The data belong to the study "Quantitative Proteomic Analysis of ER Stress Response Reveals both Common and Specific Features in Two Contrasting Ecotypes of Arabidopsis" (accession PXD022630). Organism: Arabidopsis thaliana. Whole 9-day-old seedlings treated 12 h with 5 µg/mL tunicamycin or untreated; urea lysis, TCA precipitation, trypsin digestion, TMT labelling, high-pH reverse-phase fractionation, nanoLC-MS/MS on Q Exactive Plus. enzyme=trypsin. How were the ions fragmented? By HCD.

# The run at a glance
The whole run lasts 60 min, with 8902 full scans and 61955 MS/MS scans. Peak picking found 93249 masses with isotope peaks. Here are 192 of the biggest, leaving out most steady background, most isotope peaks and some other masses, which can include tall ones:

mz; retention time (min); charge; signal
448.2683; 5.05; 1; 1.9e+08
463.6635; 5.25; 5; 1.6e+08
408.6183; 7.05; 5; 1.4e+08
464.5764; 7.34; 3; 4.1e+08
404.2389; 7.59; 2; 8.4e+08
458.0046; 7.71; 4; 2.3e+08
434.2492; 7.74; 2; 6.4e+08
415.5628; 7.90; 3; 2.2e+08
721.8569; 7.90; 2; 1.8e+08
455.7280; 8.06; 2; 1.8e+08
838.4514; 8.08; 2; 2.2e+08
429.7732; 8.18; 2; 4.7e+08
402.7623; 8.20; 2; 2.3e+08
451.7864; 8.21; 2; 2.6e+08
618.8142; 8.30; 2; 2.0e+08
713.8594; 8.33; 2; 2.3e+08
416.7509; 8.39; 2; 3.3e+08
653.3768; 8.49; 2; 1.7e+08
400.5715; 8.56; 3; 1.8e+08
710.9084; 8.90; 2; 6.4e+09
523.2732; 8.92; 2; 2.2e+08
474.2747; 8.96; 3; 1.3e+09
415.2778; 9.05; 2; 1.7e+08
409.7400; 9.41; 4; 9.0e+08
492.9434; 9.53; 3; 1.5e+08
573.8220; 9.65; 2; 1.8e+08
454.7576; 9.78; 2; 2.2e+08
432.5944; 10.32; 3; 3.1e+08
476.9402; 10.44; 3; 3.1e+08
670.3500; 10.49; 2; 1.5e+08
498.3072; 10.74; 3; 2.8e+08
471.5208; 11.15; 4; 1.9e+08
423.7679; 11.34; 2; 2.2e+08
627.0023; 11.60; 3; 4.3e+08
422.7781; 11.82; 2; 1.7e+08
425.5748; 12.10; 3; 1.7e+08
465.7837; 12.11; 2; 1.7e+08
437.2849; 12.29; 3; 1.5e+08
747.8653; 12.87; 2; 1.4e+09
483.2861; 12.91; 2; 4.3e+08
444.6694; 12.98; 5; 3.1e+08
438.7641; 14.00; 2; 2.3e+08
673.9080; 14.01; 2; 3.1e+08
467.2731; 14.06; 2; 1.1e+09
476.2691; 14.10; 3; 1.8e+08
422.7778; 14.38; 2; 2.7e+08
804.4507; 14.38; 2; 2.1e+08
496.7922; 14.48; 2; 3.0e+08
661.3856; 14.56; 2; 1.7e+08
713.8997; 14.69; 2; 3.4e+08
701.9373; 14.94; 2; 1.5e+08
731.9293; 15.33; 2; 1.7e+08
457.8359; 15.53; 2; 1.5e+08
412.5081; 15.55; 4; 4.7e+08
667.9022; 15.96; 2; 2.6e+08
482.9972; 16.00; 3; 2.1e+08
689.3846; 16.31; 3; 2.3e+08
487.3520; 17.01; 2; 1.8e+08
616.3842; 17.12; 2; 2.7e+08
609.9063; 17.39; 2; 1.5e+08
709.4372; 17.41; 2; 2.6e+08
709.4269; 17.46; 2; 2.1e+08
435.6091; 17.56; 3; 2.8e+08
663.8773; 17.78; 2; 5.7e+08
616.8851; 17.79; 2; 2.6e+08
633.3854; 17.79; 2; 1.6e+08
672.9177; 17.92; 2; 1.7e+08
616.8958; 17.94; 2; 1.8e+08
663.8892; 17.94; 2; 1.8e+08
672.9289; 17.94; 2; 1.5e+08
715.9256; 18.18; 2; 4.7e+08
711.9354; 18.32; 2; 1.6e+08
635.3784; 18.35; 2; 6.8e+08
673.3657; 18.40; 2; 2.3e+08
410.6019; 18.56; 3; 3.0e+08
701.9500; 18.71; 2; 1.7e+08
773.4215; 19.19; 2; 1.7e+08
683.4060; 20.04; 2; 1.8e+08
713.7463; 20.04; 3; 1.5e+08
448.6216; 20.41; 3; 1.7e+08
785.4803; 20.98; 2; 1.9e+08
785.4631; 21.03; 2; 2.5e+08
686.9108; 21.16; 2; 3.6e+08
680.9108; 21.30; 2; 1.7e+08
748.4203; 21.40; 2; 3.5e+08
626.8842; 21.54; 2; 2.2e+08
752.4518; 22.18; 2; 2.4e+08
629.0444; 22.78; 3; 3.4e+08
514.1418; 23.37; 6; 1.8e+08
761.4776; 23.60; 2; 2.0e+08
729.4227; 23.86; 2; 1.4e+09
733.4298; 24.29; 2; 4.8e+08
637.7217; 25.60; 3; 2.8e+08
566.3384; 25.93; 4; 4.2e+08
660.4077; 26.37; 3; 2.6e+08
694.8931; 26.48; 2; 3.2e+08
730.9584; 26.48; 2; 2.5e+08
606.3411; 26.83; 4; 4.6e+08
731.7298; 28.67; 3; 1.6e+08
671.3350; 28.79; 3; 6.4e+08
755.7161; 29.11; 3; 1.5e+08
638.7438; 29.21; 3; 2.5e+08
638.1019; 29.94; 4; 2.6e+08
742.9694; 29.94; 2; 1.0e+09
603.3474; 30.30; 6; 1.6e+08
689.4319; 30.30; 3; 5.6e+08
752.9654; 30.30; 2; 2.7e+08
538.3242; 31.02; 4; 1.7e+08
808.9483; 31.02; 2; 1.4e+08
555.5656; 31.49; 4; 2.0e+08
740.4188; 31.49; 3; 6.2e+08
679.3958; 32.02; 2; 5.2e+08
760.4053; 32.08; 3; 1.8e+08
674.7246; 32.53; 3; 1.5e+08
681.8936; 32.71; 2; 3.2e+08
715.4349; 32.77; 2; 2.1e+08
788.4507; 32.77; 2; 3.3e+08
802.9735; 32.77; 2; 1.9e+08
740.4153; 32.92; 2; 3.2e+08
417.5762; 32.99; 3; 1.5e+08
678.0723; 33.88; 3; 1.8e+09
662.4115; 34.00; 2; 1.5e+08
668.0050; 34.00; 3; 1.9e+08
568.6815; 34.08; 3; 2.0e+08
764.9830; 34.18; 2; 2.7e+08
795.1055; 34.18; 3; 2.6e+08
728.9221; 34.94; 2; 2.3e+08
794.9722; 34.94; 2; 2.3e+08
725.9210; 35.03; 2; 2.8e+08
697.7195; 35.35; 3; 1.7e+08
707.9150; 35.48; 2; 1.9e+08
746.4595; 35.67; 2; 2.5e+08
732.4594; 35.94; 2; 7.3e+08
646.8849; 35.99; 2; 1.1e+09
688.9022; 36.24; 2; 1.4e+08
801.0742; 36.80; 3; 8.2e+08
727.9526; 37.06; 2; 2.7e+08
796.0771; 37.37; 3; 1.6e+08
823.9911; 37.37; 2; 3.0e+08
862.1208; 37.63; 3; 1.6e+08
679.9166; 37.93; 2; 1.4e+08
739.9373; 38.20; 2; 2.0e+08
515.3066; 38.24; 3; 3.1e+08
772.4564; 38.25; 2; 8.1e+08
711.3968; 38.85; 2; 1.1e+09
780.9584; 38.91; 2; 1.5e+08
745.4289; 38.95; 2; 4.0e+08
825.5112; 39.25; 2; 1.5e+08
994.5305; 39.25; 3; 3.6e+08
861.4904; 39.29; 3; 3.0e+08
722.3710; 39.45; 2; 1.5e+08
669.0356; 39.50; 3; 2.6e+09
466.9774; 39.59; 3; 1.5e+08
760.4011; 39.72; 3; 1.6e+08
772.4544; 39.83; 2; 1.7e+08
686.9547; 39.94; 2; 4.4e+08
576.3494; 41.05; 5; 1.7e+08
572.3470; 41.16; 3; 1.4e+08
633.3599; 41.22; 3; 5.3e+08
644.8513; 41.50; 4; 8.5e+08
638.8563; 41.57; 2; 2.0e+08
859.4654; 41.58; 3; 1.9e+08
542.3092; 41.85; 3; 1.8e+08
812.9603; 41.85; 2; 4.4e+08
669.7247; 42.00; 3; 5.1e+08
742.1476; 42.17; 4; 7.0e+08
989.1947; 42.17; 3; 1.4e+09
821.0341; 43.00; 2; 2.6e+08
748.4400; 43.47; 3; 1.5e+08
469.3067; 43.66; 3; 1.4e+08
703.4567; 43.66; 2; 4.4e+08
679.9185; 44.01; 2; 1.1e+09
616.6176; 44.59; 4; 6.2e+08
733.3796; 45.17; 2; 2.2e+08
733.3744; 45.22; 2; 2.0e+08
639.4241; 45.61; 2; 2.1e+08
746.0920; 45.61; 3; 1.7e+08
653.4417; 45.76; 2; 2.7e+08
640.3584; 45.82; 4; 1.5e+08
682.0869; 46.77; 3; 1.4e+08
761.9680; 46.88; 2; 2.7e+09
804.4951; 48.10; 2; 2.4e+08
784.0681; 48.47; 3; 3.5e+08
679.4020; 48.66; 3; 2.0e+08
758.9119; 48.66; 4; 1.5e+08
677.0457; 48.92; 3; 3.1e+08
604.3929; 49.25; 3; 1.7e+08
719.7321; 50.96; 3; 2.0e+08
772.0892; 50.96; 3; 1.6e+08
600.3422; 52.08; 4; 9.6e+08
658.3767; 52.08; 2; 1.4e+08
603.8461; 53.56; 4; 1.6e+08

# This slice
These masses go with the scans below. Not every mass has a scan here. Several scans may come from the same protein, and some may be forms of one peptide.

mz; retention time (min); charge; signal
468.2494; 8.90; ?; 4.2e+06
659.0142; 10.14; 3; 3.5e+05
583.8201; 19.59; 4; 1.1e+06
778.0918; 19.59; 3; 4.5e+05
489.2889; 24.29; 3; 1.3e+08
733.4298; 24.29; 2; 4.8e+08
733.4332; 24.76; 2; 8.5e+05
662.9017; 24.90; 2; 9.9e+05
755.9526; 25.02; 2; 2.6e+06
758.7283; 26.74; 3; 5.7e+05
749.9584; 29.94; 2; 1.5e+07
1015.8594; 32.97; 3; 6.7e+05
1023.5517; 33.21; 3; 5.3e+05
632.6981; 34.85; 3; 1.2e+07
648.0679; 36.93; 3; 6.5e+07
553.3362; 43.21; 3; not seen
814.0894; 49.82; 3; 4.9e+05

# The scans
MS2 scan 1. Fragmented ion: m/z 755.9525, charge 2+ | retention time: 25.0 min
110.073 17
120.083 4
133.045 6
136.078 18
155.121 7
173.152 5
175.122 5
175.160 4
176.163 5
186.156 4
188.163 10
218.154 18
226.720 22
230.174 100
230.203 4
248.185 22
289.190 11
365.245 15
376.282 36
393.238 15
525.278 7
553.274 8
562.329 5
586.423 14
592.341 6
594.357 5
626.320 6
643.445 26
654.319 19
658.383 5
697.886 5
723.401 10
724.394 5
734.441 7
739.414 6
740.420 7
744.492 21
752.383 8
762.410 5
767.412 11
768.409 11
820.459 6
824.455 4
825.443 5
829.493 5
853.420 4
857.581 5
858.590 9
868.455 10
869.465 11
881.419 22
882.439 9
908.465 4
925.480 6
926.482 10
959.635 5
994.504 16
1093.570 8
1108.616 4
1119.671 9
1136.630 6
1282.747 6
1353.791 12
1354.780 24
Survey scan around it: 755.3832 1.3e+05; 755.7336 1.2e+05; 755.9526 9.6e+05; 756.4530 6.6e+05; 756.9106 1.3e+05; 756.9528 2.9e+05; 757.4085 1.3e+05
Fragment assignments: immonium C(cam) at 133.045 | immonium Y at 136.078 | whole tag at 230.174 | a1 at 365.245 | y1 at 376.282 | b1 at 393.238 | a2 at 525.278 | b2 at 553.274 | y3 at 586.423 | a3 at 626.320 | y4 at 643.445 | b3 at 654.319 | a4 at 739.414 | y5 at 744.492 | b4 at 767.412 | y6 at 857.581 | b5 at 868.455 | b6 at 925.480
Candidates: {"[TMT6plex]-YC[Carbamidomethyl]TITGPLK[TMT6plex]": "99%"}

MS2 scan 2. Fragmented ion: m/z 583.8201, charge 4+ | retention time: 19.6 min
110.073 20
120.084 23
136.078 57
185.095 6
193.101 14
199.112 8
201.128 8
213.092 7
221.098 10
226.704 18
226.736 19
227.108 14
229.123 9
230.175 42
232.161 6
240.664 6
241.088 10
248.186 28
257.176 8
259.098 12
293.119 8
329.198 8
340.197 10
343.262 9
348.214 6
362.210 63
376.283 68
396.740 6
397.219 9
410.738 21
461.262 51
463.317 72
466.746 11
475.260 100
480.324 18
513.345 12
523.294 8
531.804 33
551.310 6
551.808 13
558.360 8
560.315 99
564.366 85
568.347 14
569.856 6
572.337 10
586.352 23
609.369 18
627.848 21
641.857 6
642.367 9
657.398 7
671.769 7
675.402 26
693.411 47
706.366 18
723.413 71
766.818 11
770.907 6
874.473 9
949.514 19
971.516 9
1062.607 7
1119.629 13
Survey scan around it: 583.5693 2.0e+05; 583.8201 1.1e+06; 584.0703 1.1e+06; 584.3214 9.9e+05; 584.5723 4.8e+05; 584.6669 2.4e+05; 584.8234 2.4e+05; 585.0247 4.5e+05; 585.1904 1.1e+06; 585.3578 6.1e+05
Fragment assignments: immonium H at 110.073 | immonium Y at 136.078 | internal GY-CO at 193.101 | internal PE-CO at 199.112 | internal EV-CO at 201.128 | internal GY at 221.098 | internal PE at 227.108 | internal EV at 229.123 | whole tag at 230.175 | y2(2+) at 232.161 | b2(2+) at 240.664 | internal EE-H2O at 241.088 | internal EE at 259.098 | internal YE at 293.119 | internal PEL at 340.197 | b1 at 343.262 | b4(2+) at 362.210 | y1 at 376.283 | y5(2+) at 396.740 | internal PELG at 397.219 | b5(2+) at 410.738 | y6(2+) at 461.262 | y2 at 463.317 | b6-NH3(2+) at 466.746 | b6(2+) at 475.260 | b2 at 480.324 | b7-NH3(2+) at 523.294 | b7(2+) at 531.804 | b8-H2O(2+) at 551.310 | b8-NH3(2+) at 551.808 | b8(2+) at 560.315 | y3 at 564.366 | b3 at 609.369 | y4-H2O at 675.402 | y4 at 693.411 | b10(2+) at 706.366 | b4 at 723.413 | b6 at 949.514 | b7 at 1062.607 | b8 at 1119.629
Candidates: {"[TMT6plex]-IHENPELGYEEVETSK[TMT6plex]": "99%"}

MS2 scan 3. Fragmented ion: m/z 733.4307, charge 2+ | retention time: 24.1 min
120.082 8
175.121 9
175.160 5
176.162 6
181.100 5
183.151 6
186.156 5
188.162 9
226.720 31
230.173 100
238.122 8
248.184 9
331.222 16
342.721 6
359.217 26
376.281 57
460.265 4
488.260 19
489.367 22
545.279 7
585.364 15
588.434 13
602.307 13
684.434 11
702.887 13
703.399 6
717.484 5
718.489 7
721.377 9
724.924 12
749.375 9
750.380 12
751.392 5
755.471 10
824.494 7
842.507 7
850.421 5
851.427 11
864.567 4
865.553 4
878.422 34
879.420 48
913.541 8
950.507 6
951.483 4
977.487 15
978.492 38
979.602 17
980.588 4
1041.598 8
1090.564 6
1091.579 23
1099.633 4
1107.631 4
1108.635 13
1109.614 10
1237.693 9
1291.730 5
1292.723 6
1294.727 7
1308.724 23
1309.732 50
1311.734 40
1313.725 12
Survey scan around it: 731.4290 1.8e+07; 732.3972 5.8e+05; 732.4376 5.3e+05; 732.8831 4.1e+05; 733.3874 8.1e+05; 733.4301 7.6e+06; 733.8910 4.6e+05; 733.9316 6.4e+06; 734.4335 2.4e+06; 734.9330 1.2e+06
Fragment assignments: immonium F at 120.082 | whole tag at 230.173 | a1 at 331.222 | b1 at 359.217 | y1 at 376.281 | a2 at 460.265 | b2 at 488.260 | y2 at 489.367 | b3 at 545.279 | y3 at 588.434 | b4 at 602.307 | y4 at 717.484 | a5 at 721.377 | prec-NH3(2+) at 724.924 | b5 at 749.375 | a6 at 850.421 | b6 at 878.422 | b7 at 977.487 | b8 at 1090.564 | y8 at 1107.631
Candidates: {"[TMT6plex]-EEGGFEVIK[TMT6plex]": "99%"}

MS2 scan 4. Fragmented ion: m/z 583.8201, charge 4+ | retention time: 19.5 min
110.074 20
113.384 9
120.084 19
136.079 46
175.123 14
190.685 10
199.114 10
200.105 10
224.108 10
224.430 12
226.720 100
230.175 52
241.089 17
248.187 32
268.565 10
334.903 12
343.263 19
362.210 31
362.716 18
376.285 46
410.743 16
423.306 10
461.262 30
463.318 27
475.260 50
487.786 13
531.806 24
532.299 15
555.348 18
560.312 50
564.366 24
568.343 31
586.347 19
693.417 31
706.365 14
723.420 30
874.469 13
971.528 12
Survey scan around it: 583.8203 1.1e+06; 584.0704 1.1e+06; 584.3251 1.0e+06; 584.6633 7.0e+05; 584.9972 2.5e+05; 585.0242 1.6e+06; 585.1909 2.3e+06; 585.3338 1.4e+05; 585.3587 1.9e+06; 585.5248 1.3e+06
Same precursor as scan 2 and at about the same time. Shared peaks include that scan's b7(2+), b8(2+), b10(2+), y1, y2, y3, y4 and y6(2+).
Fragment assignments: immonium H at 110.074 | immonium Y at 136.079 | whole tag at 230.175 | b1 at 343.263 | b4(2+) at 362.210 | b4(2+) 13C at 362.716 | y1 at 376.285 | b5(2+) at 410.743 | y6(2+) at 461.262 | y2 at 463.318 | b6(2+) at 475.260 | b7(2+) at 531.806 | b7(2+) 13C at 532.299 | b8(2+) at 560.312 | y3 at 564.366 | y4 at 693.417 | b10(2+) at 706.365 | b4 at 723.420
Candidates: {"[TMT6plex]-IHENPELGYEEVETSK[TMT6plex]": "99%"}

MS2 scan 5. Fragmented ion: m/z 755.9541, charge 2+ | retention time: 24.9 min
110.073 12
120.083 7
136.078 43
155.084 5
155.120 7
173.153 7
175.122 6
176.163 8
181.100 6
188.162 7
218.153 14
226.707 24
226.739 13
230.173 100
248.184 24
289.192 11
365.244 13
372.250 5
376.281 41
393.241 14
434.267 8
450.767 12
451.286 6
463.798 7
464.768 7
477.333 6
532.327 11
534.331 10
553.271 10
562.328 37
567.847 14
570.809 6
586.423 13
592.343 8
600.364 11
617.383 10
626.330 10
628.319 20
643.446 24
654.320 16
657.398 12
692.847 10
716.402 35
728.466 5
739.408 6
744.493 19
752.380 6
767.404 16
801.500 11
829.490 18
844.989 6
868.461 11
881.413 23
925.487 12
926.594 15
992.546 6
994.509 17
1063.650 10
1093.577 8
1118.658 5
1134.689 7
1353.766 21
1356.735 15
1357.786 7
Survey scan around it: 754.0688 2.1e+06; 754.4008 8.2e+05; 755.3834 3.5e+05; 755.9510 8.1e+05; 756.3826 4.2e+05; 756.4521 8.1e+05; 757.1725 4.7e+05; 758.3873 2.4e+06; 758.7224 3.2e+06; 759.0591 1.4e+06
The same precursor as scan 1 and at about the same time. The peaks in common include that scan's b3, b4, b5, b6, y1, y3, y4 and y5.
Fragment assignments: immonium Y at 136.078 | whole tag at 230.173 | a1 at 365.244 | y1 at 376.281 | b1 at 393.241 | b2 at 553.271 | y3 at 586.423 | a3 at 626.330 | y4 at 643.446 | b3 at 654.320 | a4 at 739.408 | y5 at 744.493 | b4 at 767.404 | b5 at 868.461 | b6 at 925.487 | y8 at 1118.658
Candidates: {"[TMT6plex]-YC[Carbamidomethyl]TITGPLK[TMT6plex]": "99%"}

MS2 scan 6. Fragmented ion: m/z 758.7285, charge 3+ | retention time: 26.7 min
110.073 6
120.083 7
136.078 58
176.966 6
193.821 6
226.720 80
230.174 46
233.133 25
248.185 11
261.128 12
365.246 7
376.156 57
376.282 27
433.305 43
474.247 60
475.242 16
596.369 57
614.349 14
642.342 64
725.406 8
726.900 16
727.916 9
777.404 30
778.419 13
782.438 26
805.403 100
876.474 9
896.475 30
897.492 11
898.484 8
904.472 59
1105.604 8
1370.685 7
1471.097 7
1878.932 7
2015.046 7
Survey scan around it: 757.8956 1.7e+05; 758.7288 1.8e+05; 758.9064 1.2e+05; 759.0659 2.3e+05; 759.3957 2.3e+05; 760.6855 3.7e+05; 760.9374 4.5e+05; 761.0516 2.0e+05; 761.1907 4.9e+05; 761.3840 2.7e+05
Fragment assignments: immonium Y at 136.078 | whole tag at 230.174 | internal PY-CO at 233.133 | internal PY at 261.128 | internal PYD at 376.156 | y1 at 376.282 | y2 at 433.305 | b2 at 474.247 | b2 13C at 475.242 | y3 at 596.369 | a4 at 614.349 | b4 at 642.342 | y4 at 725.406 | a5 at 777.404 | a5 13C at 778.419 | y5 at 782.438 | b5 at 805.403 | a6 at 876.474 | y6 at 896.475 | y6 13C at 897.492 | y6 13C2 at 898.484 | b6 at 904.472 | y10 at 1370.685
Candidates: {"[TMT6plex]-EDPAYVPYDVNGEYGK[TMT6plex]": "99%"}

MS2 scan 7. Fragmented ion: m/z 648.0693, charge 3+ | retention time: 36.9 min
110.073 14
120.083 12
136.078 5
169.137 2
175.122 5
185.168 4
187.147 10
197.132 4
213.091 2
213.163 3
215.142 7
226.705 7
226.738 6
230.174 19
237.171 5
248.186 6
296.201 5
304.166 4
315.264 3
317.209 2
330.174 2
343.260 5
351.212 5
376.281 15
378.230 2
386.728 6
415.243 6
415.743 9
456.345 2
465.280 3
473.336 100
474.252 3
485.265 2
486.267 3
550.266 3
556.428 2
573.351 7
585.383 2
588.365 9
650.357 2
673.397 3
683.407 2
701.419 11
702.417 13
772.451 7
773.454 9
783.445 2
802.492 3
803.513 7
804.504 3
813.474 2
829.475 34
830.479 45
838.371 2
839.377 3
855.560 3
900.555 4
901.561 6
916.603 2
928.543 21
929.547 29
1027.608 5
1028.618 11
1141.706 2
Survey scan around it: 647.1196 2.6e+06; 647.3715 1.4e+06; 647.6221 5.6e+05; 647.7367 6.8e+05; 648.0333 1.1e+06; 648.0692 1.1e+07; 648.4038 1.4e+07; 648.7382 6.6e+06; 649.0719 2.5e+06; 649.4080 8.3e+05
Fragment assignments: internal VL-CO at 185.168 | internal LT-CO at 187.147 | internal LT-H2O at 197.132 | internal DP at 213.091 | internal VL at 213.163 | internal LT at 215.142 | whole tag at 230.174 | y2(2+) at 237.171 | a1 at 315.264 | internal TLD at 330.174 | b1 at 343.260 | y1 at 376.281 | y2 at 473.336 | b3 at 573.351 | y3 at 588.365 | b4-H2O at 683.407 | b4 at 701.419 | b5 at 772.451 | y5 at 802.492 | b6 at 829.475 | a7 at 900.555 | b7 at 928.543 | b8 at 1027.608
Candidates: {"[TMT6plex]-ITEQAGVVLTLDPK[TMT6plex]": "99%"}

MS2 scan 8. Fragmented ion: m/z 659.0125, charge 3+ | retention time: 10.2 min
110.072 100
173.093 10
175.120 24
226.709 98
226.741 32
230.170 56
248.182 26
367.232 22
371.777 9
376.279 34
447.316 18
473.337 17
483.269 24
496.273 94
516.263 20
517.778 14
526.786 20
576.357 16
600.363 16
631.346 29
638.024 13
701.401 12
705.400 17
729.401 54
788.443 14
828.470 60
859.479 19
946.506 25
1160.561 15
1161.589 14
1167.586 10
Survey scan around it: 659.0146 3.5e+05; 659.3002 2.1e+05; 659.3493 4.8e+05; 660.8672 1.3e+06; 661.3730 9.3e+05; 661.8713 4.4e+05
Fragment assignments: immonium H at 110.072 | whole tag at 230.170 | y1 at 376.279 | y2 at 447.316 | b6(2+) at 483.269 | b7-H2O(2+) at 517.778 | b7(2+) at 526.786 | y3 at 576.357 | b3 at 600.363 | a4 at 701.401 | y4 at 705.400 | b4 at 729.401 | y5-CH4SO at 788.443 | b5 at 828.470 | y6-CH4SO at 859.479 | y7-CH4SO at 946.506
Candidates: {"[TMT6plex]-ELQEVHSAM[Oxidation]EEAK[TMT6plex]": "90%"}

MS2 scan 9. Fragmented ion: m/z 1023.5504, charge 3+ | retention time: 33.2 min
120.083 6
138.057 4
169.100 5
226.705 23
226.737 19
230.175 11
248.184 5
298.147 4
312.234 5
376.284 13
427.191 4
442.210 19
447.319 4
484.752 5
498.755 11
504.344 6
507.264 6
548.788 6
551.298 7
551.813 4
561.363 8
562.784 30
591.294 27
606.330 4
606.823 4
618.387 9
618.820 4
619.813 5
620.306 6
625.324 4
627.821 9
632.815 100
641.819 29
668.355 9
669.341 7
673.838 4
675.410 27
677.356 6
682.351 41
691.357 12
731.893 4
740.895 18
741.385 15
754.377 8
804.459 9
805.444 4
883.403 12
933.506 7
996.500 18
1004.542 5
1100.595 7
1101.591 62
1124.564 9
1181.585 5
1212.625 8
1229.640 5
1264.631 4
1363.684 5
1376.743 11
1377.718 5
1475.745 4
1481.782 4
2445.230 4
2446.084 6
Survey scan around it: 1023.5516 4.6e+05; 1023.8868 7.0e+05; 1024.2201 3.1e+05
Fragment assignments: immonium F at 120.083 | internal PA at 169.100 | whole tag at 230.175 | internal PAE at 298.147 | internal VVL at 312.234 | y1 at 376.284 | internal PAEE at 427.191 | b5(2+) at 442.210 | y2 at 447.319 | b6(2+) at 498.755 | y3 at 504.344 | y10(2+) at 551.298 | y4 at 561.363 | b7(2+) at 562.784 | b8(2+) at 591.294 | y11-H2O(2+) at 606.330 | y11-NH3(2+) at 606.823 | y5 at 618.387 | b3 at 625.324 | b9-H2O(2+) at 632.815 | b9(2+) at 641.819 | y6 at 675.410 | b10-H2O(2+) at 682.351 | b10(2+) at 691.357 | b11-H2O(2+) at 731.893 | b11(2+) at 740.895 | b11(2+) 13C at 741.385 | b4 at 754.377 | y7 at 804.459 | b5 at 883.403 | y8 at 933.506 | b6 at 996.500 | y9 at 1004.542 | y10 at 1101.591 | b7 at 1124.564 | b8 at 1181.585 | y11-NH3 at 1212.625 | y11 at 1229.640 | b9-H2O at 1264.631 | b10-H2O at 1363.684 | y12 at 1376.743
Candidates: {"[TMT6plex]-EHEEELQGTVVLVFQPAEEGGGGAK[TMT6plex]": "99%"}

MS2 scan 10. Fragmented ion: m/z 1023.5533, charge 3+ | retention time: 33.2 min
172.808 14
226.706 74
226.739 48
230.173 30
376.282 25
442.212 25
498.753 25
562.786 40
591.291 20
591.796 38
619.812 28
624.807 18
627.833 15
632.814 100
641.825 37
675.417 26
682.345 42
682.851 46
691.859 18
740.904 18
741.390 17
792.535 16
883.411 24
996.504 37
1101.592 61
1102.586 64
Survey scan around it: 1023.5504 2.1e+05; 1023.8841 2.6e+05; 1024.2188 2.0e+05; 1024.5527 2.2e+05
Same precursor as scan 9 and at about the same time. Shared peaks include that scan's b6(2+), b7(2+), b8(2+), b9(2+), b11(2+), y1, y6 and y10.
Fragment assignments: whole tag at 230.173 | y1 at 376.282 | b5(2+) at 442.212 | b6(2+) at 498.753 | b7(2+) at 562.786 | b8(2+) at 591.291 | b9-H2O(2+) at 632.814 | b9(2+) at 641.825 | y6 at 675.417 | b10-H2O(2+) at 682.345 | b10-NH3(2+) at 682.851 | b11(2+) at 740.904 | b5 at 883.411 | b6 at 996.504 | y10 at 1101.592 | y10 13C at 1102.586
Candidates: {"[TMT6plex]-EHEEELQGTVVLVFQPAEEGGGGAK[TMT6plex]": "90%"}

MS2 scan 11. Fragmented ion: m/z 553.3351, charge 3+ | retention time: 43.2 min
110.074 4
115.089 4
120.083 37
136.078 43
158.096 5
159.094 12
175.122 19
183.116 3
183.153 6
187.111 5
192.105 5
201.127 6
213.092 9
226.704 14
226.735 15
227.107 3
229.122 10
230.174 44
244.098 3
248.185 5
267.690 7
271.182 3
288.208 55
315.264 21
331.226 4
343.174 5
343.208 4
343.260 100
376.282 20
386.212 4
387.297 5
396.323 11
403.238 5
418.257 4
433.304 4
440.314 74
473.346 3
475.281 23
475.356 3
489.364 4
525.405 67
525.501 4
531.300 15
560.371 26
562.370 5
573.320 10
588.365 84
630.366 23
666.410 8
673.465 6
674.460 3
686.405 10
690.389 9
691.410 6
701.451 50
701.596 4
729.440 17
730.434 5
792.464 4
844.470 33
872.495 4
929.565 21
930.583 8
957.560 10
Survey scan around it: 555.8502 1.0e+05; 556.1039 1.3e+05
Fragment assignments: y1-NH3 at 158.096 | y1 at 175.122 | whole tag at 230.174 | y2-NH3 at 271.182 | y2 at 288.208 | b1 at 331.226 | y3-NH3 at 386.212 | y3 at 403.238 | b2 at 418.257 | b3 at 475.281 | y4 at 531.300 | a4 at 560.371 | b4 at 588.365 | y5 at 630.366 | a5 at 673.465 | a5 13C at 674.460 | b5 at 701.451 | y6 at 729.440 | y6 13C at 730.434 | y7 at 844.470 | b7 at 929.565 | b7 13C at 930.583 | y8 at 957.560
Candidates: {"[TMT6plex]-TSGLIIDVVQDIR": "99%"}

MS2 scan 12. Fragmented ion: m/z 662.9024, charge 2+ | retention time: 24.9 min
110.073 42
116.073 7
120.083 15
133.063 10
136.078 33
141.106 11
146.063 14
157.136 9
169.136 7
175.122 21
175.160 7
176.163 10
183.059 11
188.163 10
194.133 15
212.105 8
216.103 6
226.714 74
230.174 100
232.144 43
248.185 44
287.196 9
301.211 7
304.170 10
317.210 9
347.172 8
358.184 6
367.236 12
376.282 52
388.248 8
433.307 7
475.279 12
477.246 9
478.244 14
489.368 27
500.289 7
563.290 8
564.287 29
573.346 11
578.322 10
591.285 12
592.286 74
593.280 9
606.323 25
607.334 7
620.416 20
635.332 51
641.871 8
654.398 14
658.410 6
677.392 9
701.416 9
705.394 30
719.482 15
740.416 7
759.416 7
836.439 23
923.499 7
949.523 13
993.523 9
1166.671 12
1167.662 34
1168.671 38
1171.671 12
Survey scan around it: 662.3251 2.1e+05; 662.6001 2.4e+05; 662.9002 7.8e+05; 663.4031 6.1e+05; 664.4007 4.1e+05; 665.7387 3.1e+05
Fragment assignments: whole tag at 230.174 | b1 at 287.196 | y1 at 376.282 | b2 at 388.248 | b3 at 475.279 | y2 at 489.368 | a4 at 578.322 | b4 at 606.323 | b4 13C at 607.334 | y3 at 620.416 | a5 at 677.392 | b5 at 705.394 | y4 at 719.482 | b6 at 836.439 | b7 at 949.523
Candidates: {"[TMT6plex]-GTSMVMLK[TMT6plex]": "99%"}

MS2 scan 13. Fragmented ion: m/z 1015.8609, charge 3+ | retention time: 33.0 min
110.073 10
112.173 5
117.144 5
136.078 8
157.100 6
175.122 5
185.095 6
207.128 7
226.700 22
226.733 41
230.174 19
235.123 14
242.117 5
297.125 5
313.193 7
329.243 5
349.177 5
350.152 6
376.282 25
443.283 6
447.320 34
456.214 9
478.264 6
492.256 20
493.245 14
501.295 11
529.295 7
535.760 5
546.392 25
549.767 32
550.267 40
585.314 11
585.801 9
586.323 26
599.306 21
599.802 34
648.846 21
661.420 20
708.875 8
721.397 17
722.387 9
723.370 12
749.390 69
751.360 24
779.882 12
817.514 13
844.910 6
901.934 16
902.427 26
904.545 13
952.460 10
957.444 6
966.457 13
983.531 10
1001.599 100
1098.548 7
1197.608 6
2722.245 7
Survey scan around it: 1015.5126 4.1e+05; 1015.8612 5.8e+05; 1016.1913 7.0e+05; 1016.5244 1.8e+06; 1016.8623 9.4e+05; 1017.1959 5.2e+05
Fragment assignments: immonium H at 110.073 | immonium Y at 136.078 | internal GV at 157.100 | internal PS at 185.095 | internal PH-CO at 207.128 | whole tag at 230.174 | internal PH at 235.123 | internal PSG at 242.117 | internal PHN[Deamidated] at 350.152 | y1 at 376.282 | y2 at 447.320 | internal PSGVD at 456.214 | b7(2+) at 492.256 | y8(2+) at 501.295 | b3 at 529.295 | y3 at 546.392 | b8(2+) at 549.767 | b8(2+) 13C at 550.267 | b4 at 586.323 | b9(2+) at 599.306 | b10(2+) at 648.846 | y4 at 661.420 | a5 at 721.397 | b11(2+) at 722.387 | b5 at 749.390 | b12(2+) at 779.882 | y6 at 817.514 | b14(2+) at 901.934 | b14(2+) 13C at 902.427 | y7 at 904.545 | b15-H2O(2+) at 957.444 | b15(2+) at 966.457 | y8 at 1001.599 | b8 at 1098.548 | b9 at 1197.608
Candidates: {"[TMT6plex]-NNAGYPHN[Deamidated]VVFDEDEIPSGVDVAK[TMT6plex]": "99%"}

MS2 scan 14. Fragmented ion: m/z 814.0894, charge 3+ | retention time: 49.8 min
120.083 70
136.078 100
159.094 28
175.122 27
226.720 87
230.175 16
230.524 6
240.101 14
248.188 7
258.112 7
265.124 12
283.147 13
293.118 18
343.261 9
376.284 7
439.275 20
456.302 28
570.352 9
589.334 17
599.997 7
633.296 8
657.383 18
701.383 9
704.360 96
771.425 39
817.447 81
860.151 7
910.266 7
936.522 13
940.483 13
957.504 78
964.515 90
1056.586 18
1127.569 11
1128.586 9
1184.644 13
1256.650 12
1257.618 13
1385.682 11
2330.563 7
Fragment assignments: immonium F at 120.083 | immonium Y at 136.078 | immonium W at 159.094 | y1 at 175.122 | whole tag at 230.175 | internal EQ-H2O at 240.101 | internal EQ at 258.112 | internal YE-CO at 265.124 | internal NPA at 283.147 | internal YE at 293.118 | b1 at 343.261 | y4-NH3 at 439.275 | y4 at 456.302 | y5 at 570.352 | b3 at 589.334 | y6 at 657.383 | b4 at 704.360 | y7 at 771.425 | b5 at 817.447 | a6 at 936.522 | y8-NH3 at 940.483 | y8 at 957.504 | b6 at 964.515 | y9 at 1056.586 | b7 at 1127.569 | b7 13C at 1128.586 | y10 at 1184.644 | b8 at 1256.650
Candidates: {"[TMT6plex]-IMDDIFYEQVWNSNPALR": "99%"}

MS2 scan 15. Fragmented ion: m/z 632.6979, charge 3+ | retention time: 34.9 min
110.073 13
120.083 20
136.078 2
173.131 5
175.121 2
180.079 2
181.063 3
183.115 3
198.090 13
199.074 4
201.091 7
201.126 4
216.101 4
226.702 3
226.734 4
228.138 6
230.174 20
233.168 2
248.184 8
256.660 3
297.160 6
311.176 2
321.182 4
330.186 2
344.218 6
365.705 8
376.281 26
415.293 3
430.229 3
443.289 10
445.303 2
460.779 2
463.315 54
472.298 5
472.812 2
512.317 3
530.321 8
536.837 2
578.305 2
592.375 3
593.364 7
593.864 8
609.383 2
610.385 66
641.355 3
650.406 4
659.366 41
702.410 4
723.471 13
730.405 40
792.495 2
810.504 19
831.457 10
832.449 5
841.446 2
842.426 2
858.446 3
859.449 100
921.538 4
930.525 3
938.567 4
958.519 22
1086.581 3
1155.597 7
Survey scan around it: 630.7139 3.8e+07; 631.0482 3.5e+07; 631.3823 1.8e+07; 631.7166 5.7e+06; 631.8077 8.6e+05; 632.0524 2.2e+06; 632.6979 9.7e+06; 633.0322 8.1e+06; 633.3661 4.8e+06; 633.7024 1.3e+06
Fragment assignments: immonium F at 120.083 | internal SL-CO at 173.131 | internal SL-H2O at 183.115 | internal QS-H2O at 198.090 | internal EA at 201.091 | internal SL at 201.126 | internal QS at 216.101 | internal VQ at 228.138 | whole tag at 230.174 | b1 at 344.218 | y1 at 376.281 | a2 at 415.293 | b2 at 443.289 | y2-H2O at 445.303 | y6-H2O(2+) at 460.779 | y2 at 463.315 | b3 at 530.321 | y3-H2O at 592.375 | y3-NH3 at 593.364 | y3 at 610.385 | b4-H2O at 641.355 | b4 at 659.366 | a5 at 702.410 | y4 at 723.471 | b5 at 730.405 | y5-H2O at 792.495 | y5 at 810.504 | a6 at 831.457 | a6 13C at 832.449 | b6-H2O at 841.446 | b6-NH3 at 842.426 | b6 at 859.449 | y6-NH3 at 921.538 | a7 at 930.525 | y6 at 938.567 | b7 at 958.519 | b8 at 1086.581 | b9-H2O at 1155.597
Candidates: {"[TMT6plex]-NVSEAEVQSLFSK[TMT6plex]": "99%"}

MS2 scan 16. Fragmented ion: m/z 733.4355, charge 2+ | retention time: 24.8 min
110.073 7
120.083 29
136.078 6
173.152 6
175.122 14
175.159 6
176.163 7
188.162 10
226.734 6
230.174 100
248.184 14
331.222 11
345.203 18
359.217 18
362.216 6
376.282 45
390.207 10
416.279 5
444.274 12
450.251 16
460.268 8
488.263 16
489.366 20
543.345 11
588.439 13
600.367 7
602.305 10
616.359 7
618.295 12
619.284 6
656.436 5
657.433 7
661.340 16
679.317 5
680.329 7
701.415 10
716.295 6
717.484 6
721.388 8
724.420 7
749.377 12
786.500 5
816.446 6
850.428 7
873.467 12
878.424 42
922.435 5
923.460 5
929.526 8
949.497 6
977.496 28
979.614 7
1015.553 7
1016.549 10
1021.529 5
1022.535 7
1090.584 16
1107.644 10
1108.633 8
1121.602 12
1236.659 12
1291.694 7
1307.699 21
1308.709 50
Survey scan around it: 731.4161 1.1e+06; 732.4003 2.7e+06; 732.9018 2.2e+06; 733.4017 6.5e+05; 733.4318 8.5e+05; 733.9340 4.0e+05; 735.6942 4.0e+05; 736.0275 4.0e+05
The same precursor as scan 3. Recurring here: that scan's b6, b7, b8, y1, y2, y3, y4 and y8.
Fragment assignments: immonium F at 120.083 | whole tag at 230.174 | a1 at 331.222 | b1 at 359.217 | y1 at 376.282 | a2 at 460.268 | b2 at 488.263 | y2 at 489.366 | y3 at 588.439 | b4 at 602.305 | y4 at 717.484 | a5 at 721.388 | prec-H2O(2+) at 724.420 | b5 at 749.377 | a6 at 850.428 | b6 at 878.424 | a7 at 949.497 | b7 at 977.496 | b8 at 1090.584 | y8 at 1107.644 | y8 13C at 1108.633
Candidates: {"[TMT6plex]-EEGGFEVIK[TMT6plex]": "99%"}
Likely also present: [TMT6plex]-DVVLEGGDAFGR [z=2] - y1 at 175.122 | b2 at 444.274 | y4 at 450.251 | b3 at 543.345 | b4 at 656.436 | y7 at 679.317

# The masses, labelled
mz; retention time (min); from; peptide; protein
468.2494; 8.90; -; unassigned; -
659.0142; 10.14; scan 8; [TMT6plex]-ELQEVHSAM[Oxidation]EEAK[TMT6plex]; NUDT3
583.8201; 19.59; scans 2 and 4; [TMT6plex]-IHENPELGYEEVETSK[TMT6plex]; ILL4 (or a close relative)
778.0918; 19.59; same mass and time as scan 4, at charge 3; [TMT6plex]-IHENPELGYEEVETSK[TMT6plex]; ILL4 (or a close relative)
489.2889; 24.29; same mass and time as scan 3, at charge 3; [TMT6plex]-EEGGFEVIK[TMT6plex]; GLN2
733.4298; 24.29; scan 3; [TMT6plex]-EEGGFEVIK[TMT6plex]; GLN2
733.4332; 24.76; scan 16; [TMT6plex]-EEGGFEVIK[TMT6plex]; GLN2
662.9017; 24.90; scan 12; [TMT6plex]-GTSMVMLK[TMT6plex]; NUDT3
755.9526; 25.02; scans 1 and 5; [TMT6plex]-YC[Carbamidomethyl]TITGPLK[TMT6plex]; NUDT3
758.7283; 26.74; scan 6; [TMT6plex]-EDPAYVPYDVNGEYGK[TMT6plex]; NUDT3
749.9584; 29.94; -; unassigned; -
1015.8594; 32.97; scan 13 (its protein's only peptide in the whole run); [TMT6plex]-NNAGYPHN[Deamidated]VVFDEDEIPSGVDVAK[TMT6plex]; DRT112 (rests on one peptide)
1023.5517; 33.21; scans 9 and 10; [TMT6plex]-EHEEELQGTVVLVFQPAEEGGGGAK[TMT6plex]; ILL4
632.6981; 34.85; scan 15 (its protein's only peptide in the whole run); [TMT6plex]-NVSEAEVQSLFSK[TMT6plex]; BRN1 (rests on one peptide)
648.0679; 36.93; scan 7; [TMT6plex]-ITEQAGVVLTLDPK[TMT6plex]; GLN2
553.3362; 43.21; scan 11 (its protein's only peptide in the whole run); [TMT6plex]-TSGLIIDVVQDIR; DHS (rests on one peptide)
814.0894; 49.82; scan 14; [TMT6plex]-IMDDIFYEQVWNSNPALR; NUDT3

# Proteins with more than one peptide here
- Scans 1, 5, 6, 8, 12 and 14: 5 peptides of Nudix hydrolase 3 (NUDT3, Q8L831). These scans cover residues 162-177, 233-250, 547-554, 617-629 and 737-745 of its 772 residues.
- Scans 2, 4, 9 and 10: 2 peptides of IAA-amino acid hydrolase ILR1-like 4 (ILL4, O04373). These scans cover residues 55-70 and 152-176 of its 440 residues. 1 of the peptides could also come from a close relative.
- Scans 3, 7 and 16: 2 peptides of Glutamine synthetase, chloroplastic/mitochondrial (GLN2, Q43127). These scans cover residues 282-295 and 317-325 of its 430 residues.